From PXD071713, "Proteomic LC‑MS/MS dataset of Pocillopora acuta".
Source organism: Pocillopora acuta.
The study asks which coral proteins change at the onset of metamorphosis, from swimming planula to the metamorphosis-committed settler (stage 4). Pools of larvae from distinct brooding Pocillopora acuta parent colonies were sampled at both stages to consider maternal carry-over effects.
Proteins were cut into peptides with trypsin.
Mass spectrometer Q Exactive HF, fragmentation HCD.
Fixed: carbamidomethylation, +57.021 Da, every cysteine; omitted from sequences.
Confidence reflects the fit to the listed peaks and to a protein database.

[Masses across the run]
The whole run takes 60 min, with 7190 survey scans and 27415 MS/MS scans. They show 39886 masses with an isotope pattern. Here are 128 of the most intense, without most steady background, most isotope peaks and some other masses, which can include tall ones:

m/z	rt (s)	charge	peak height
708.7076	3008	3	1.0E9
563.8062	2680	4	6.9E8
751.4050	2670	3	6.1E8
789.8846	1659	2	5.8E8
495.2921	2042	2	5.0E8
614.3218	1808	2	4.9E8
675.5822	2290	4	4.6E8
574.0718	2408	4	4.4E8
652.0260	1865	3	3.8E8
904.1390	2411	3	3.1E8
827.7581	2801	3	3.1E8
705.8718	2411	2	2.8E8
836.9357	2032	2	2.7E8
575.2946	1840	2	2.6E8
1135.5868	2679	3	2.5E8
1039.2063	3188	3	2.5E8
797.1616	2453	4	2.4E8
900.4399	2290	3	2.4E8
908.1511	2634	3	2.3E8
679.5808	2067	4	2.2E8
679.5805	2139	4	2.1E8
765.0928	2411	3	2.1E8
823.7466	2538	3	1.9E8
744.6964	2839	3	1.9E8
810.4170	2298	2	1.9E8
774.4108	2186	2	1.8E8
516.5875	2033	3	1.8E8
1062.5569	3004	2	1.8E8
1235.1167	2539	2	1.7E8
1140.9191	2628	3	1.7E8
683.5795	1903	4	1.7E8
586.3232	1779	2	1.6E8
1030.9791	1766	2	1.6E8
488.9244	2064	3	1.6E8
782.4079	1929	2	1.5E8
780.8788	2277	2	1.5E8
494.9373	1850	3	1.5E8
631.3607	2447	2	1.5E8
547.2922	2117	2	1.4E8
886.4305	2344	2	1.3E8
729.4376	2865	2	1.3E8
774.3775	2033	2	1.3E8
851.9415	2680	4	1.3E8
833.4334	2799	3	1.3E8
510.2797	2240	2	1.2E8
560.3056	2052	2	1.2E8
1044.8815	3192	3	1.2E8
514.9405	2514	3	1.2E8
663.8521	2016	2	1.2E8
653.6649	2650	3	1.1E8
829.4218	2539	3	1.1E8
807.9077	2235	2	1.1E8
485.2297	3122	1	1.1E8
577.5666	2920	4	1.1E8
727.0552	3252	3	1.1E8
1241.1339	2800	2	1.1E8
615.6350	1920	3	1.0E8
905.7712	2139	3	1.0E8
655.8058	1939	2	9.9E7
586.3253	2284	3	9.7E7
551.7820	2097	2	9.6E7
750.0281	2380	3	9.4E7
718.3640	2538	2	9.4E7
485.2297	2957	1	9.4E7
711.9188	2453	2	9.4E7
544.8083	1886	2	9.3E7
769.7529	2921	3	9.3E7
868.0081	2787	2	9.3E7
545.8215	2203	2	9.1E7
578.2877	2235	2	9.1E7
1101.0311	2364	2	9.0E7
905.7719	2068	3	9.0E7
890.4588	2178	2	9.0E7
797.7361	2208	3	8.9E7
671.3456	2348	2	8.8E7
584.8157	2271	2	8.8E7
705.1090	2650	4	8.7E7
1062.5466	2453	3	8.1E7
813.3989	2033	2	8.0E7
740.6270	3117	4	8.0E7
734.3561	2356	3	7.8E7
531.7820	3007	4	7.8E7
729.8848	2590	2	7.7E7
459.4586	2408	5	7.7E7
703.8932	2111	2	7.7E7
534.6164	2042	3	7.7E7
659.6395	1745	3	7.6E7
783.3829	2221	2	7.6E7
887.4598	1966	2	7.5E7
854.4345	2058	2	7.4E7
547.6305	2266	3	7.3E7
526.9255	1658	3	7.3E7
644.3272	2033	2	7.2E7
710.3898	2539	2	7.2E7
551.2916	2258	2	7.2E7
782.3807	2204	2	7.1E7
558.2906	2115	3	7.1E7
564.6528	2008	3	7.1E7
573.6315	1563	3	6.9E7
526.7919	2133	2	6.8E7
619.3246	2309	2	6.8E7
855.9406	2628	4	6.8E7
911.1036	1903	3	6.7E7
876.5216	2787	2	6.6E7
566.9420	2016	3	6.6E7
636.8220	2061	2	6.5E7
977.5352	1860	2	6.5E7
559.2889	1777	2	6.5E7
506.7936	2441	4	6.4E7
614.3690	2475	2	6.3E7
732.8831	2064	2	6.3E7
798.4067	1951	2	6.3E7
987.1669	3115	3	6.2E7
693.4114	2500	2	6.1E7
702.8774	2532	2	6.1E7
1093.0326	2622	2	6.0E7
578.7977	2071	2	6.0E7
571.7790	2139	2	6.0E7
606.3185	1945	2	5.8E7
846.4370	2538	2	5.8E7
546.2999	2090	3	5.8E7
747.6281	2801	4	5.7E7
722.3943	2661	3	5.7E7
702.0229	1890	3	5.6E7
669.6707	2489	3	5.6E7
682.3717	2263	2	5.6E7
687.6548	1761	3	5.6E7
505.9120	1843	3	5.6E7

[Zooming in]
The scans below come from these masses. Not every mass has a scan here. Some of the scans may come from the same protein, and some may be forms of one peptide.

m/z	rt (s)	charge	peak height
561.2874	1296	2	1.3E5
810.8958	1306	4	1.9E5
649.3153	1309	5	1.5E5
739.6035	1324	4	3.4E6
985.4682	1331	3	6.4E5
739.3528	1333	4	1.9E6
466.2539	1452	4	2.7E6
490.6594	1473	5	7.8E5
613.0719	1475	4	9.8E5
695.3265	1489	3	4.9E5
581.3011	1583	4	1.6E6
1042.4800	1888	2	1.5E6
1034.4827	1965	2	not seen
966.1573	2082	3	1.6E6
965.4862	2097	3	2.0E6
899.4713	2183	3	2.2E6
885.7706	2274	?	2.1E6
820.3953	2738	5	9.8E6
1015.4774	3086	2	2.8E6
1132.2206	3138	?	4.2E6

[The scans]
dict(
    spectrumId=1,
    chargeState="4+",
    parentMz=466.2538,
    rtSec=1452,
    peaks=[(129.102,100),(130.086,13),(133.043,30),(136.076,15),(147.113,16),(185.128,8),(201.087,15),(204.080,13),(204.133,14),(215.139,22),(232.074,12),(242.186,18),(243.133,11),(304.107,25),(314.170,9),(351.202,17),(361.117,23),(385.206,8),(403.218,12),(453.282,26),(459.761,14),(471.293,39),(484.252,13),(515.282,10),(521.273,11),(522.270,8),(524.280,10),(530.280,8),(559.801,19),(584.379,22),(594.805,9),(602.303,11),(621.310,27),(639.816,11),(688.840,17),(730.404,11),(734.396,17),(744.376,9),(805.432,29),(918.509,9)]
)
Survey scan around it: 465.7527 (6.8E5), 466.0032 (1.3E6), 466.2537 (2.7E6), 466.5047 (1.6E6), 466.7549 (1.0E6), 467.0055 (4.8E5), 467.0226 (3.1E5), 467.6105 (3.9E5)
Putative peptide: KLQTLCAEIAIHEAHK
Confidence: 99%
Alternatives: none
Annotation: 147.113 is y1; 484.252 is y4; 621.310 is y5; 734.396 is y6; 805.432 is y7; 403.218 is y7^2; 918.509 is y8; 459.761 is y8^2; 524.280 is y9^2; 559.801 is y10^2; 639.816 is y11^2; 242.186 is b2; 471.293 is b4; 584.379 is b5; 129.102 is y1-H2O; 130.086 is y1-NH3; 515.282 is y9-H2O^2; 453.282 is b4-H2O; 185.128 is internal IA; 201.087 is internal AE; 204.080 is internal CA-CO; 215.139 is internal TL; 232.074 is internal CA; 243.133 is internal EI; 314.170 is internal AEI; 361.117 is internal CAE; 385.206 is internal AEIA; 133.043 is immonium C(cam)

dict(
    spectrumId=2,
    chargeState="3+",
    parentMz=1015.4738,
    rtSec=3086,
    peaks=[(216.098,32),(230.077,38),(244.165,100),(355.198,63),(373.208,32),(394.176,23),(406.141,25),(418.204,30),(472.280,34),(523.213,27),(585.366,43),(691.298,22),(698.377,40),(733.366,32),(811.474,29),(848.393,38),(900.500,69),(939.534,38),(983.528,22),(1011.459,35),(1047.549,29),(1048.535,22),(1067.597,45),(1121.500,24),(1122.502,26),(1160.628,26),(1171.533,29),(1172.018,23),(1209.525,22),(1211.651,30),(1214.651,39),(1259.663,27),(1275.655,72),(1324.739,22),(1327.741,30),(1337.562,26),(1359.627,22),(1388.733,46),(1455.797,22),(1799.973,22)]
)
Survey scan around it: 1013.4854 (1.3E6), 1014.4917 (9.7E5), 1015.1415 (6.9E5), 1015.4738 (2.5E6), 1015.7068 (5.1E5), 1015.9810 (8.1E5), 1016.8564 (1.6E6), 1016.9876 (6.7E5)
Putative peptide: LRDALELQQFIQDSEDMYDW(+15.99)LNER with an M+1 precursor
Confidence: 90%
Alternatives: none
Annotation: 418.204 is y3; 733.366 is y5; 848.393 is y6; 1011.459 is y7; 698.377 is b6; 811.474 is b7; 939.534 is b8; 1067.597 is b9; 1214.651 is b10; 1327.741 is b11; 1455.797 is b12

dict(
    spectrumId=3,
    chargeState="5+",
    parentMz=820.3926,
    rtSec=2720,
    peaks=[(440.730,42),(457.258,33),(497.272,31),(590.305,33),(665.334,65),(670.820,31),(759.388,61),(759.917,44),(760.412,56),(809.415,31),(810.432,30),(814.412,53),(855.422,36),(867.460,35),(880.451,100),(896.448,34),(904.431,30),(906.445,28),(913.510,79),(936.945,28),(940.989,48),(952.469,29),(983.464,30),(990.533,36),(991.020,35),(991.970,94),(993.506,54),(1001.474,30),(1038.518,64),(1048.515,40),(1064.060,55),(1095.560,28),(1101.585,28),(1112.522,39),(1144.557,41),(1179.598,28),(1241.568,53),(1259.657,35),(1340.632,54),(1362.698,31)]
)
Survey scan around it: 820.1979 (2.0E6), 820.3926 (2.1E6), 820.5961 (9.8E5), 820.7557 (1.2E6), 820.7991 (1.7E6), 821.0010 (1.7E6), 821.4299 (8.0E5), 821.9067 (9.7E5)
Putative peptide: KHETLEAAIADYSETVNELGDTANALVESEHPESEAVK with an M+1 precursor
Confidence: 90%
Alternatives: none
Annotation: 759.388 is y7; 896.448 is y8; 1112.522 is y10; 1241.568 is y11; 1340.632 is y12; 670.820 is y12^2; 855.422 is y16^2; 991.970 is y19^2; 1048.515 is y20^2; 809.415 is b7; 880.451 is b8; 440.730 is b8^2; 497.272 is b9^2; 1179.598 is b11; 590.305 is b11^2; 936.945 is b17^2; 1001.474 is b18^2; 983.464 is y19-NH3^2

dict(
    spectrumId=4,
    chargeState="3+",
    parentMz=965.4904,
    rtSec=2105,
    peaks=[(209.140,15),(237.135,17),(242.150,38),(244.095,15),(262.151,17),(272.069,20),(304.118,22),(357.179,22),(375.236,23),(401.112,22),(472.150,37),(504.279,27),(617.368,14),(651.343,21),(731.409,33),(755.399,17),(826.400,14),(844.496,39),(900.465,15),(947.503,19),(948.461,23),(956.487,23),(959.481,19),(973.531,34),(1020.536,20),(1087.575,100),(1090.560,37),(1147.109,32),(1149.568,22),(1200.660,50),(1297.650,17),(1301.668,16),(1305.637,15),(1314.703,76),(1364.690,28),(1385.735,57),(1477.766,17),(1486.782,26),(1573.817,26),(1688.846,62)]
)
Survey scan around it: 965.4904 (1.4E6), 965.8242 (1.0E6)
Putative peptide: QCEAILGQQELFLSKEESGATVETVK
Confidence: 60%
Alternatives: none
Annotation: 1020.536 is y10; 1149.568 is y11; 1364.690 is y13; 1477.766 is y14; 1090.560 is y20^2; 1147.109 is y21^2; 272.069 is b2-NH3; 401.112 is b3-NH3; 472.150 is b4-NH3; 959.481 is p-H2O^3

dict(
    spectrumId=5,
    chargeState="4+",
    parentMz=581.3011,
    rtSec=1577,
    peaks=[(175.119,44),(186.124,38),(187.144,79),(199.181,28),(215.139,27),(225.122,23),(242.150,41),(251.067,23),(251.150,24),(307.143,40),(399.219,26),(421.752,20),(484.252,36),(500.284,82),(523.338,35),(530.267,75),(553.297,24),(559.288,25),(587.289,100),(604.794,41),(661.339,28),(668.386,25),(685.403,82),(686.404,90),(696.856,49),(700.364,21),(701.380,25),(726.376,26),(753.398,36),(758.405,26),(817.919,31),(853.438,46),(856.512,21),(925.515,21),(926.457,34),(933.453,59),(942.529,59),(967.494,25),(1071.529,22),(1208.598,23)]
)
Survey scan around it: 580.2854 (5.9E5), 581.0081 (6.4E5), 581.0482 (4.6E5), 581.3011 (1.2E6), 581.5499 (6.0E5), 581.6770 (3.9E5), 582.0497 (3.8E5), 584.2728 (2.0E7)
Putative peptide: LQTLCAEIAIHEAHKDAICK with an M+1 precursor
Confidence: 99%
Alternatives: none
Annotation: 307.143 is y2; 1071.529 is y9; 604.794 is y10^2; 661.339 is y11^2; 696.856 is y12^2; 753.398 is y13^2; 817.919 is y14^2; 853.438 is y15^2; 933.453 is y16^2; 242.150 is b2; 225.122 is b2-NH3

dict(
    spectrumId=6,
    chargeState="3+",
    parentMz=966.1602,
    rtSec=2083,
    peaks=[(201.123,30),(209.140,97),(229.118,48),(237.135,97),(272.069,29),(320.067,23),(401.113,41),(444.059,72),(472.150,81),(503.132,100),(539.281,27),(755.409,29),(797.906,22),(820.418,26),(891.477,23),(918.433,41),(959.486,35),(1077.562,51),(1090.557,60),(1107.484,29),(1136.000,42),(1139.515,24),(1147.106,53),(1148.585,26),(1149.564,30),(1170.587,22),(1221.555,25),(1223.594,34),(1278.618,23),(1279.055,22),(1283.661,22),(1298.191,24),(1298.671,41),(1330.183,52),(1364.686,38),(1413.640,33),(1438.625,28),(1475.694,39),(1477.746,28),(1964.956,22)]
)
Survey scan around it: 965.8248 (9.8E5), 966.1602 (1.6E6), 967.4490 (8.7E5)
Putative peptide: QCEAILGQQELFLSKEESGATVETVK with an M+2 precursor
Confidence: 55%
Alternatives: none
Annotation: 891.477 is y9; 1149.564 is y11; 1364.686 is y13; 1090.557 is y20^2; 1147.106 is y21^2; 272.069 is b2-NH3; 401.113 is b3-NH3; 472.150 is b4-NH3; 1139.515 is b10-H2O; 959.486 is p-H2O^3

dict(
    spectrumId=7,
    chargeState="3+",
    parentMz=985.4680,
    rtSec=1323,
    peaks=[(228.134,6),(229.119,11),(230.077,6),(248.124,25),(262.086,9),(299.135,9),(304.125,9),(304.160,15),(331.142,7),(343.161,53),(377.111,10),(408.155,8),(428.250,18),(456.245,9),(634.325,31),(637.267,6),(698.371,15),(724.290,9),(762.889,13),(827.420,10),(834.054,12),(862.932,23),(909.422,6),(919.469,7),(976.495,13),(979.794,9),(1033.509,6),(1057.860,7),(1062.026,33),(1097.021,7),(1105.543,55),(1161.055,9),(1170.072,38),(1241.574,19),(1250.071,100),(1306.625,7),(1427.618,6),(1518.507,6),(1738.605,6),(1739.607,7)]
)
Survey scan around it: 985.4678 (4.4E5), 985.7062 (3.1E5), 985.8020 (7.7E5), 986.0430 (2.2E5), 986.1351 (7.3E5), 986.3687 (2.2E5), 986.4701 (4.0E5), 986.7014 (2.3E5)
Putative peptide: LDNICESGNNIAEEKPQNRPEIEER
Confidence: 99%
Alternatives: none
Annotation: 304.160 is y2; 634.325 is y10^2; 698.371 is y11^2; 762.889 is y12^2; 827.420 is y13^2; 862.932 is y14^2; 919.469 is y15^2; 976.495 is y16^2; 1033.509 is y17^2; 1062.026 is y18^2; 1105.543 is y19^2; 1170.072 is y20^2; 1250.071 is y21^2; 1306.625 is y22^2; 229.119 is b2; 343.161 is b3; 456.245 is b4; 1097.021 is y19-NH3^2; 1161.055 is y20-H2O^2; 1241.574 is y21-NH3^2; 428.250 is a4; 979.794 is p-NH3^3; 228.134 is internal NI; 230.077 is internal DN; 377.111 is internal CES

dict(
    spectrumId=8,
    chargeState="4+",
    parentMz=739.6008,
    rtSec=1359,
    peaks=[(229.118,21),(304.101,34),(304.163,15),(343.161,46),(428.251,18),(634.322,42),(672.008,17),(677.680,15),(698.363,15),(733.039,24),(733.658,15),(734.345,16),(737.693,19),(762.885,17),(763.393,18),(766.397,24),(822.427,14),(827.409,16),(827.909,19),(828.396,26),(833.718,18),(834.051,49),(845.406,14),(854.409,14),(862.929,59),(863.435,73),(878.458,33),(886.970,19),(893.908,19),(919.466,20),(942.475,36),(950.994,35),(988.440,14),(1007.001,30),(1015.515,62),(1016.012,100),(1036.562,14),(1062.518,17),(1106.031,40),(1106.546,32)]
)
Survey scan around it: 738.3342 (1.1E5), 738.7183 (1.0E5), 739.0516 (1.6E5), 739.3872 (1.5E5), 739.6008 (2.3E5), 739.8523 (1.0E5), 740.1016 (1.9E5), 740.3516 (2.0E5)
Compared with scan 7, the neutral mass is about 0.99 Da heavier. Shared peaks include that scan's b3, y2, y10^2, y11^2, y12^2, y13^2, y14^2 and y15^2. Moved by the same mass, divided by the ion's charge: that scan's y18^2 to 1062.518, y19^2 to 1106.031.
Putative peptide: LDNICESGN(+0.98)NIAEEKPQNRPEIEER
Confidence: 50%
Alternatives: LDNICESGNN(+0.98)IAEEKPQNRPEIEER 45%
Annotation (best match): 304.163 is y2; 634.322 is y10^2; 698.363 is y11^2; 762.885 is y12^2; 827.409 is y13^2; 862.929 is y14^2; 919.466 is y15^2; 1062.518 is y18^2; 1106.031 is y19^2; 737.693 is y19^3; 834.051 is y21^3; 229.118 is b2; 343.161 is b3; 854.409 is y14-NH3^2; 763.393 is y12^2 isotope; 827.909 is y13^2 isotope; 863.435 is y14^2 isotope

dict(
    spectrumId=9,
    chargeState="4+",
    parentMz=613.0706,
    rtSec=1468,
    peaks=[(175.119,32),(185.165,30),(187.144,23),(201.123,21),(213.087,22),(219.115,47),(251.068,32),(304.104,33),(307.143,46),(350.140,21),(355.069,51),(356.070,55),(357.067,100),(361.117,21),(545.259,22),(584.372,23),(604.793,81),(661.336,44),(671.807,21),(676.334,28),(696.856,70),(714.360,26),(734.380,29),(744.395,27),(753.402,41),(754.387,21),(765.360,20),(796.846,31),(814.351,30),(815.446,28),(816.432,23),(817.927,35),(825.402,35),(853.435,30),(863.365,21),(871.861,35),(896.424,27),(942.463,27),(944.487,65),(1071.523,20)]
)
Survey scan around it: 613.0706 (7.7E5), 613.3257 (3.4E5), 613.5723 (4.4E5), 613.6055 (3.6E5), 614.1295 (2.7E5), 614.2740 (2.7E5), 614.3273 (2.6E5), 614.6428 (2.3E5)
Compared with scan 1, the neutral mass is about 587.27 Da heavier. Shared peaks include that scan's b5. Shifted by that mass, divided by the ion's charge: that scan's y1 to 734.380 (y6 here), y4 to 1071.523 (y9 here), y7^2 to 696.856 (y12^2 here), y8^2 to 753.402 (y13^2 here), y9^2 to 817.927 (y14^2 here).
Putative peptide: KLQTLCAEIAIHEAHKDAICK
Confidence: 99%
Alternatives: none
Annotation: 307.143 is y2; 734.380 is y6; 1071.523 is y9; 604.793 is y10^2; 661.336 is y11^2; 696.856 is y12^2; 753.402 is y13^2; 817.927 is y14^2; 853.435 is y15^2; 584.372 is b5; 744.395 is b6; 815.446 is b7; 944.487 is b8; 754.387 is b13^2; 361.117 is internal CAE

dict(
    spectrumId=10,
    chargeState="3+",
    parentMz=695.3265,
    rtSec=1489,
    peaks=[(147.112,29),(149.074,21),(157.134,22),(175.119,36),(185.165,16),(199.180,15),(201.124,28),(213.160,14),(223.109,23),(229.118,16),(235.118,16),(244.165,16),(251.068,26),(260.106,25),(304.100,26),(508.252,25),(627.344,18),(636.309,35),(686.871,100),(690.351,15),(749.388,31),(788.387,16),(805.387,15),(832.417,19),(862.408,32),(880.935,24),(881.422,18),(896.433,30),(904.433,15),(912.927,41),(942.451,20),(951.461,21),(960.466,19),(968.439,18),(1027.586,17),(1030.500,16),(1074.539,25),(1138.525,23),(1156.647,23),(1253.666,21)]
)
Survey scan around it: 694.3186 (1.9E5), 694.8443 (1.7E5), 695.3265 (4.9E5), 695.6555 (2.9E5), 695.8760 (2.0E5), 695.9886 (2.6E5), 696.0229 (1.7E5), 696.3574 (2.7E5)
Putative peptide: MQTNDDKINQM(+15.99)IQFADR
Confidence: 90%
Alternatives: none
Annotation: 175.119 is y1; 508.252 is y4; 636.309 is y5; 749.388 is y6; 896.433 is y7; 1138.525 is y9; 690.351 is y11^2; 805.387 is y13^2; 912.927 is y15^2; 260.106 is b2; 862.408 is b14^2; 1074.539 is y9-CH4SO; 880.935 is y15-CH4SO^2; 904.433 is y15-NH3^2; 968.439 is y16-NH3^2

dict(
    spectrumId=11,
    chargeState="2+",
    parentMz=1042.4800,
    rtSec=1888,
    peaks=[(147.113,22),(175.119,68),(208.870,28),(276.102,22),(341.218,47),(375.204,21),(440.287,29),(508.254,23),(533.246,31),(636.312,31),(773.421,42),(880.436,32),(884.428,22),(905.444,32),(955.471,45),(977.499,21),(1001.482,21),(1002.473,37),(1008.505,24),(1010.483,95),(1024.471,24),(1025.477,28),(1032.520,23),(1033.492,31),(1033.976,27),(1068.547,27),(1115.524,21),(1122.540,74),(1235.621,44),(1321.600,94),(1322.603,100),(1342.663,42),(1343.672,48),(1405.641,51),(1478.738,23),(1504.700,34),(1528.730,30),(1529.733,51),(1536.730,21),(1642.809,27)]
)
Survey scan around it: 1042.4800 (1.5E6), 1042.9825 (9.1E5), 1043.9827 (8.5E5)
Same neutral mass as scan 10, in a different charge state, but 7 min later. A modification may sit on another residue here, which would move the fragments between the two sites. Shared peaks include scan 10's y1, y4 and y5.
Putative peptide: M(+15.99)QTNDDKINQMIQFADR
Confidence: 99%
Alternatives: none
Annotation: 175.119 is y1; 508.254 is y4; 636.312 is y5; 880.436 is y7; 1008.505 is y8; 1122.540 is y9; 1235.621 is y10; 1478.738 is y12; 276.102 is b2; 1010.483 is p-CH4SO^2; 1033.976 is p-NH3^2

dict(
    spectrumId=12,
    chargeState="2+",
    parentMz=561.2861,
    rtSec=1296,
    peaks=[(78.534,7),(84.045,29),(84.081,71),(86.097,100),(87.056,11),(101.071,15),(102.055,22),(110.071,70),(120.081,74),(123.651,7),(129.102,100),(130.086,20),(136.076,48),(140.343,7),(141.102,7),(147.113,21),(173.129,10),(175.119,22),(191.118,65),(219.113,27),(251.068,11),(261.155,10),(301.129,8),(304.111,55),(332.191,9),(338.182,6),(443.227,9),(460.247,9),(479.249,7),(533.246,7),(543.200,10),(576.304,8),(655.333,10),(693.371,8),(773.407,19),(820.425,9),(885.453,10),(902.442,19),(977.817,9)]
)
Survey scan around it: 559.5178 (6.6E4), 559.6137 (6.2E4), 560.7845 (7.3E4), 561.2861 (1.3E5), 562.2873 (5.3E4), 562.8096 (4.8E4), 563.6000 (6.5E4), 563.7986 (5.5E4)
Putative peptide: AFEAEIQANK with an M+1 precursor
Confidence: 99%
Alternatives: none
Annotation: 147.113 is y1; 261.155 is y2; 332.191 is y3; 460.247 is y4; 773.407 is y7; 902.442 is y8; 219.113 is b2; 129.102 is y1-H2O; 130.086 is y1-NH3; 443.227 is y4-NH3; 191.118 is a2; 84.045 is immonium E-H2O; 84.081 is immonium K-NH3; 86.097 is immonium L/I; 87.056 is immonium N; 101.071 is immonium Q; 102.055 is immonium E; 120.081 is immonium F

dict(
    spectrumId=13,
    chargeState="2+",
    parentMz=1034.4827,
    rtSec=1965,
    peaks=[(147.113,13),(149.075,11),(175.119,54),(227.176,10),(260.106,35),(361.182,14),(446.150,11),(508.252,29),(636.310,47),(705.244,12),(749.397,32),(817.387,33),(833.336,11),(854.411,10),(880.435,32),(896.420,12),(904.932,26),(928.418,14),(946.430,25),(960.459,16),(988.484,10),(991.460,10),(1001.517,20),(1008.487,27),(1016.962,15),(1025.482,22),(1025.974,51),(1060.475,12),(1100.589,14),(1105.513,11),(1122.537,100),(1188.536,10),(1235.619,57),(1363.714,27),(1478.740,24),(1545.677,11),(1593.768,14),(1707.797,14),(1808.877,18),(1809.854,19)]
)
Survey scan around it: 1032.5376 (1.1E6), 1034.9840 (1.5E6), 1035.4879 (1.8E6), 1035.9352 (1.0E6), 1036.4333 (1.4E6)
Compared with scan 11, this peptide measures about 15.99 Da lighter. The peaks in common include that scan's y1, y4, y5, y7, y8, y9, y10 and y12. Moved by the same mass: scan 11's b2 to 260.106.
Putative peptide: MQTNDDKINQMIQFADR
Confidence: 99%
Alternatives: none
Annotation: 175.119 is y1; 361.182 is y3; 508.252 is y4; 636.310 is y5; 749.397 is y6; 880.435 is y7; 1008.487 is y8; 1122.537 is y9; 1235.619 is y10; 1363.714 is y11; 1478.740 is y12; 1593.768 is y13; 904.932 is y15^2; 260.106 is b2; 705.244 is b6; 946.430 is b8; 1060.475 is b9; 1188.536 is b10; 1707.797 is b14; 991.460 is y8-NH3; 1105.513 is y9-NH3; 896.420 is y15-NH3^2; 928.418 is b8-H2O; 1025.482 is p-H2O^2; 1025.974 is p-NH3^2; 446.150 is internal TNDD

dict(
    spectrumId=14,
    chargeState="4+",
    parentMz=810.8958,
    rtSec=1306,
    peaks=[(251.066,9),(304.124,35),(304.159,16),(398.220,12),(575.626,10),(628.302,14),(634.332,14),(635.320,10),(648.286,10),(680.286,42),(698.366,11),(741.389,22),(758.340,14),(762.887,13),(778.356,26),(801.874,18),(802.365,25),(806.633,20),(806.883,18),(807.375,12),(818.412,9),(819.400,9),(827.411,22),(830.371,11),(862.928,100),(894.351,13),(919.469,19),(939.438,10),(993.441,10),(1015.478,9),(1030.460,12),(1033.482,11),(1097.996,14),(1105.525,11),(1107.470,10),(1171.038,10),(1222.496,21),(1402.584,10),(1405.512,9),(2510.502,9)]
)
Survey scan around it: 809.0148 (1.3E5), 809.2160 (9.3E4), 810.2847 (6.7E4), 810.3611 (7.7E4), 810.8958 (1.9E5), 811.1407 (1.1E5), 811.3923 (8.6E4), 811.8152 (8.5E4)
Putative peptide: ERLDNICESGNNIAEEKPQNRPEIEER with an M+1 precursor
Confidence: 90%
Alternatives: none
Annotation: 304.159 is y2; 634.332 is y10^2; 698.366 is y11^2; 762.887 is y12^2; 827.411 is y13^2; 862.928 is y14^2; 575.626 is y14^3; 919.469 is y15^2; 1105.525 is y19^2; 628.302 is b5; 741.389 is b6; 1030.460 is b8; 1402.584 is b12; 758.340 is b13^2; 818.412 is y13-H2O^2

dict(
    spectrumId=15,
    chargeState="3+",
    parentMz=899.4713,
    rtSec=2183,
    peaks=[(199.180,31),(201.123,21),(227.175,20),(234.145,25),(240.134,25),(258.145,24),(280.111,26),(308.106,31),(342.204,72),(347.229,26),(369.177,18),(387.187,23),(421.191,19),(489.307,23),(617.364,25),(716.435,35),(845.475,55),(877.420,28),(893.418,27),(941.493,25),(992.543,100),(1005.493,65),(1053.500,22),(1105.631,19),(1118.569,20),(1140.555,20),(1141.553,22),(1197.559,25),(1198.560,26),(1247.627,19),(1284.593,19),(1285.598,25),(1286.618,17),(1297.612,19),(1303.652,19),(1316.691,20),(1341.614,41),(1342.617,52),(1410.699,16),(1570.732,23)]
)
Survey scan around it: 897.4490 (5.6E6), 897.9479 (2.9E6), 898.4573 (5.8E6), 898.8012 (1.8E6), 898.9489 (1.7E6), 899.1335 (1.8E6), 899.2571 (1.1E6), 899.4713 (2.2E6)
Putative peptide: EKEPLLQSTNYGNNLFEVQTLQK with an M+3 precursor
Confidence: 85%
Alternatives: none
Annotation: 489.307 is y4; 617.364 is y5; 716.435 is y6; 845.475 is y7; 992.543 is y8; 1105.631 is y9; 258.145 is b2; 387.187 is b3; 1303.652 is b11; 1316.691 is y11-NH3; 240.134 is b2-H2O; 369.177 is b3-H2O; 1286.618 is b11-NH3; 1570.732 is b14-H2O

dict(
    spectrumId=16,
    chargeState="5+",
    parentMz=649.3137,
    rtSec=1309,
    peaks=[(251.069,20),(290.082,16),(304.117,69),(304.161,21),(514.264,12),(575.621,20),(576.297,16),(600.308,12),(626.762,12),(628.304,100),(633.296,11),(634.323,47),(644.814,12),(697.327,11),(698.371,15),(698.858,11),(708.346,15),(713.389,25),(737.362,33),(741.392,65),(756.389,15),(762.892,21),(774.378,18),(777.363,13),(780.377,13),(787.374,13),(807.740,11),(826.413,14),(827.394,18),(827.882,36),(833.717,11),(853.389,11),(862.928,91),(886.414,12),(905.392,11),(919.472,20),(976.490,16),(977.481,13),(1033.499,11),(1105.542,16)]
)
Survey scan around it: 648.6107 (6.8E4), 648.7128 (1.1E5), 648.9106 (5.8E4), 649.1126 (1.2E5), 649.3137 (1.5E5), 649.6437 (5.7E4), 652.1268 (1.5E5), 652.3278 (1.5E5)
Putative peptide: ERLDNICESGNNIAEEKPQNRPEIEER with an M+3 precursor
Confidence: 98%
Alternatives: none
Annotation: 304.161 is y2; 634.323 is y10^2; 698.371 is y11^2; 762.892 is y12^2; 862.928 is y14^2; 575.621 is y14^3; 919.472 is y15^2; 976.490 is y16^2; 708.346 is y18^3; 1105.542 is y19^2; 737.362 is y19^3; 780.377 is y20^3; 833.717 is y21^3; 514.264 is b4; 628.304 is b5; 741.392 is b6; 600.308 is a5; 713.389 is a6; 290.082 is internal CE

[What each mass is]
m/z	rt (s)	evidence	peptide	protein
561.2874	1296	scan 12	AFEAEIQANK with an M+1 precursor	Spectrin beta chain (A0AAU9X0S5)
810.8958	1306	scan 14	ERLDNICESGNNIAEEKPQNRPEIEER with an M+1 precursor	Spectrin beta chain (A0AAU9X0S5)
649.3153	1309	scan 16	ERLDNICESGNNIAEEKPQNRPEIEER with an M+3 precursor	Spectrin beta chain (A0AAU9X0S5)
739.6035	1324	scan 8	LDNICESGN(+0.98)NIAEEKPQNRPEIEER (site uncertain)	Spectrin beta chain (A0AAU9X0S5)
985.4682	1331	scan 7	LDNICESGNNIAEEKPQNRPEIEER	Spectrin beta chain (A0AAU9X0S5)
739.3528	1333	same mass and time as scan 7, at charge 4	LDNICESGNNIAEEKPQNRPEIEER	Spectrin beta chain (A0AAU9X0S5)
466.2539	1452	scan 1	KLQTLCAEIAIHEAHK	Spectrin beta chain (A0AAU9X0S5)
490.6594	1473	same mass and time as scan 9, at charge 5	KLQTLCAEIAIHEAHKDAICK	Spectrin beta chain (A0AAU9X0S5)
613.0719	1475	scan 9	KLQTLCAEIAIHEAHKDAICK	Spectrin beta chain (A0AAU9X0S5)
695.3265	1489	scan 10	MQTNDDKINQM(+15.99)IQFADR	Spectrin beta chain (A0AAU9X0S5)
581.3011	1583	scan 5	LQTLCAEIAIHEAHKDAICK with an M+1 precursor	Spectrin beta chain (A0AAU9X0S5)
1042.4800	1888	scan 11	M(+15.99)QTNDDKINQMIQFADR	Spectrin beta chain (A0AAU9X0S5)
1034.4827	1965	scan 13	MQTNDDKINQMIQFADR	Spectrin beta chain (A0AAU9X0S5)
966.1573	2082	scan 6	QCEAILGQQELFLSKEESGATVETVK with an M+2 precursor (uncertain)	Spectrin beta chain (A0AAU9X0S5), if the peptide is right
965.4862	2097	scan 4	QCEAILGQQELFLSKEESGATVETVK (uncertain)	Spectrin beta chain (A0AAU9X0S5), if the peptide is right
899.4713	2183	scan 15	EKEPLLQSTNYGNNLFEVQTLQK with an M+3 precursor	Spectrin beta chain (A0AAU9X0S5)
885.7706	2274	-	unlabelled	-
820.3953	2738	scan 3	KHETLEAAIADYSETVNELGDTANALVESEHPESEAVK with an M+1 precursor	Spectrin beta chain (A0AAU9X0S5)
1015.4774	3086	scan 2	LRDALELQQFIQDSEDMYDW(+15.99)LNER with an M+1 precursor	Spectrin beta chain (A0AAU9X0S5)
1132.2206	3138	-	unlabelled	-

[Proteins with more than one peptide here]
- Scans 1, 2, 3, 5, 7, 8, 9, 10, 11, 12, 13, 14, 15 and 16: 10 peptides of Spectrin beta chain (PMEA_00014507, A0AAU9X0S5, Pocillopora meandrina). These scans cover residues 1260-1276, 1340-1363, 1387-1423, 1573-1616 and 1702-1739 of its 2393 residues. Scans 4 and 6 may belong here too.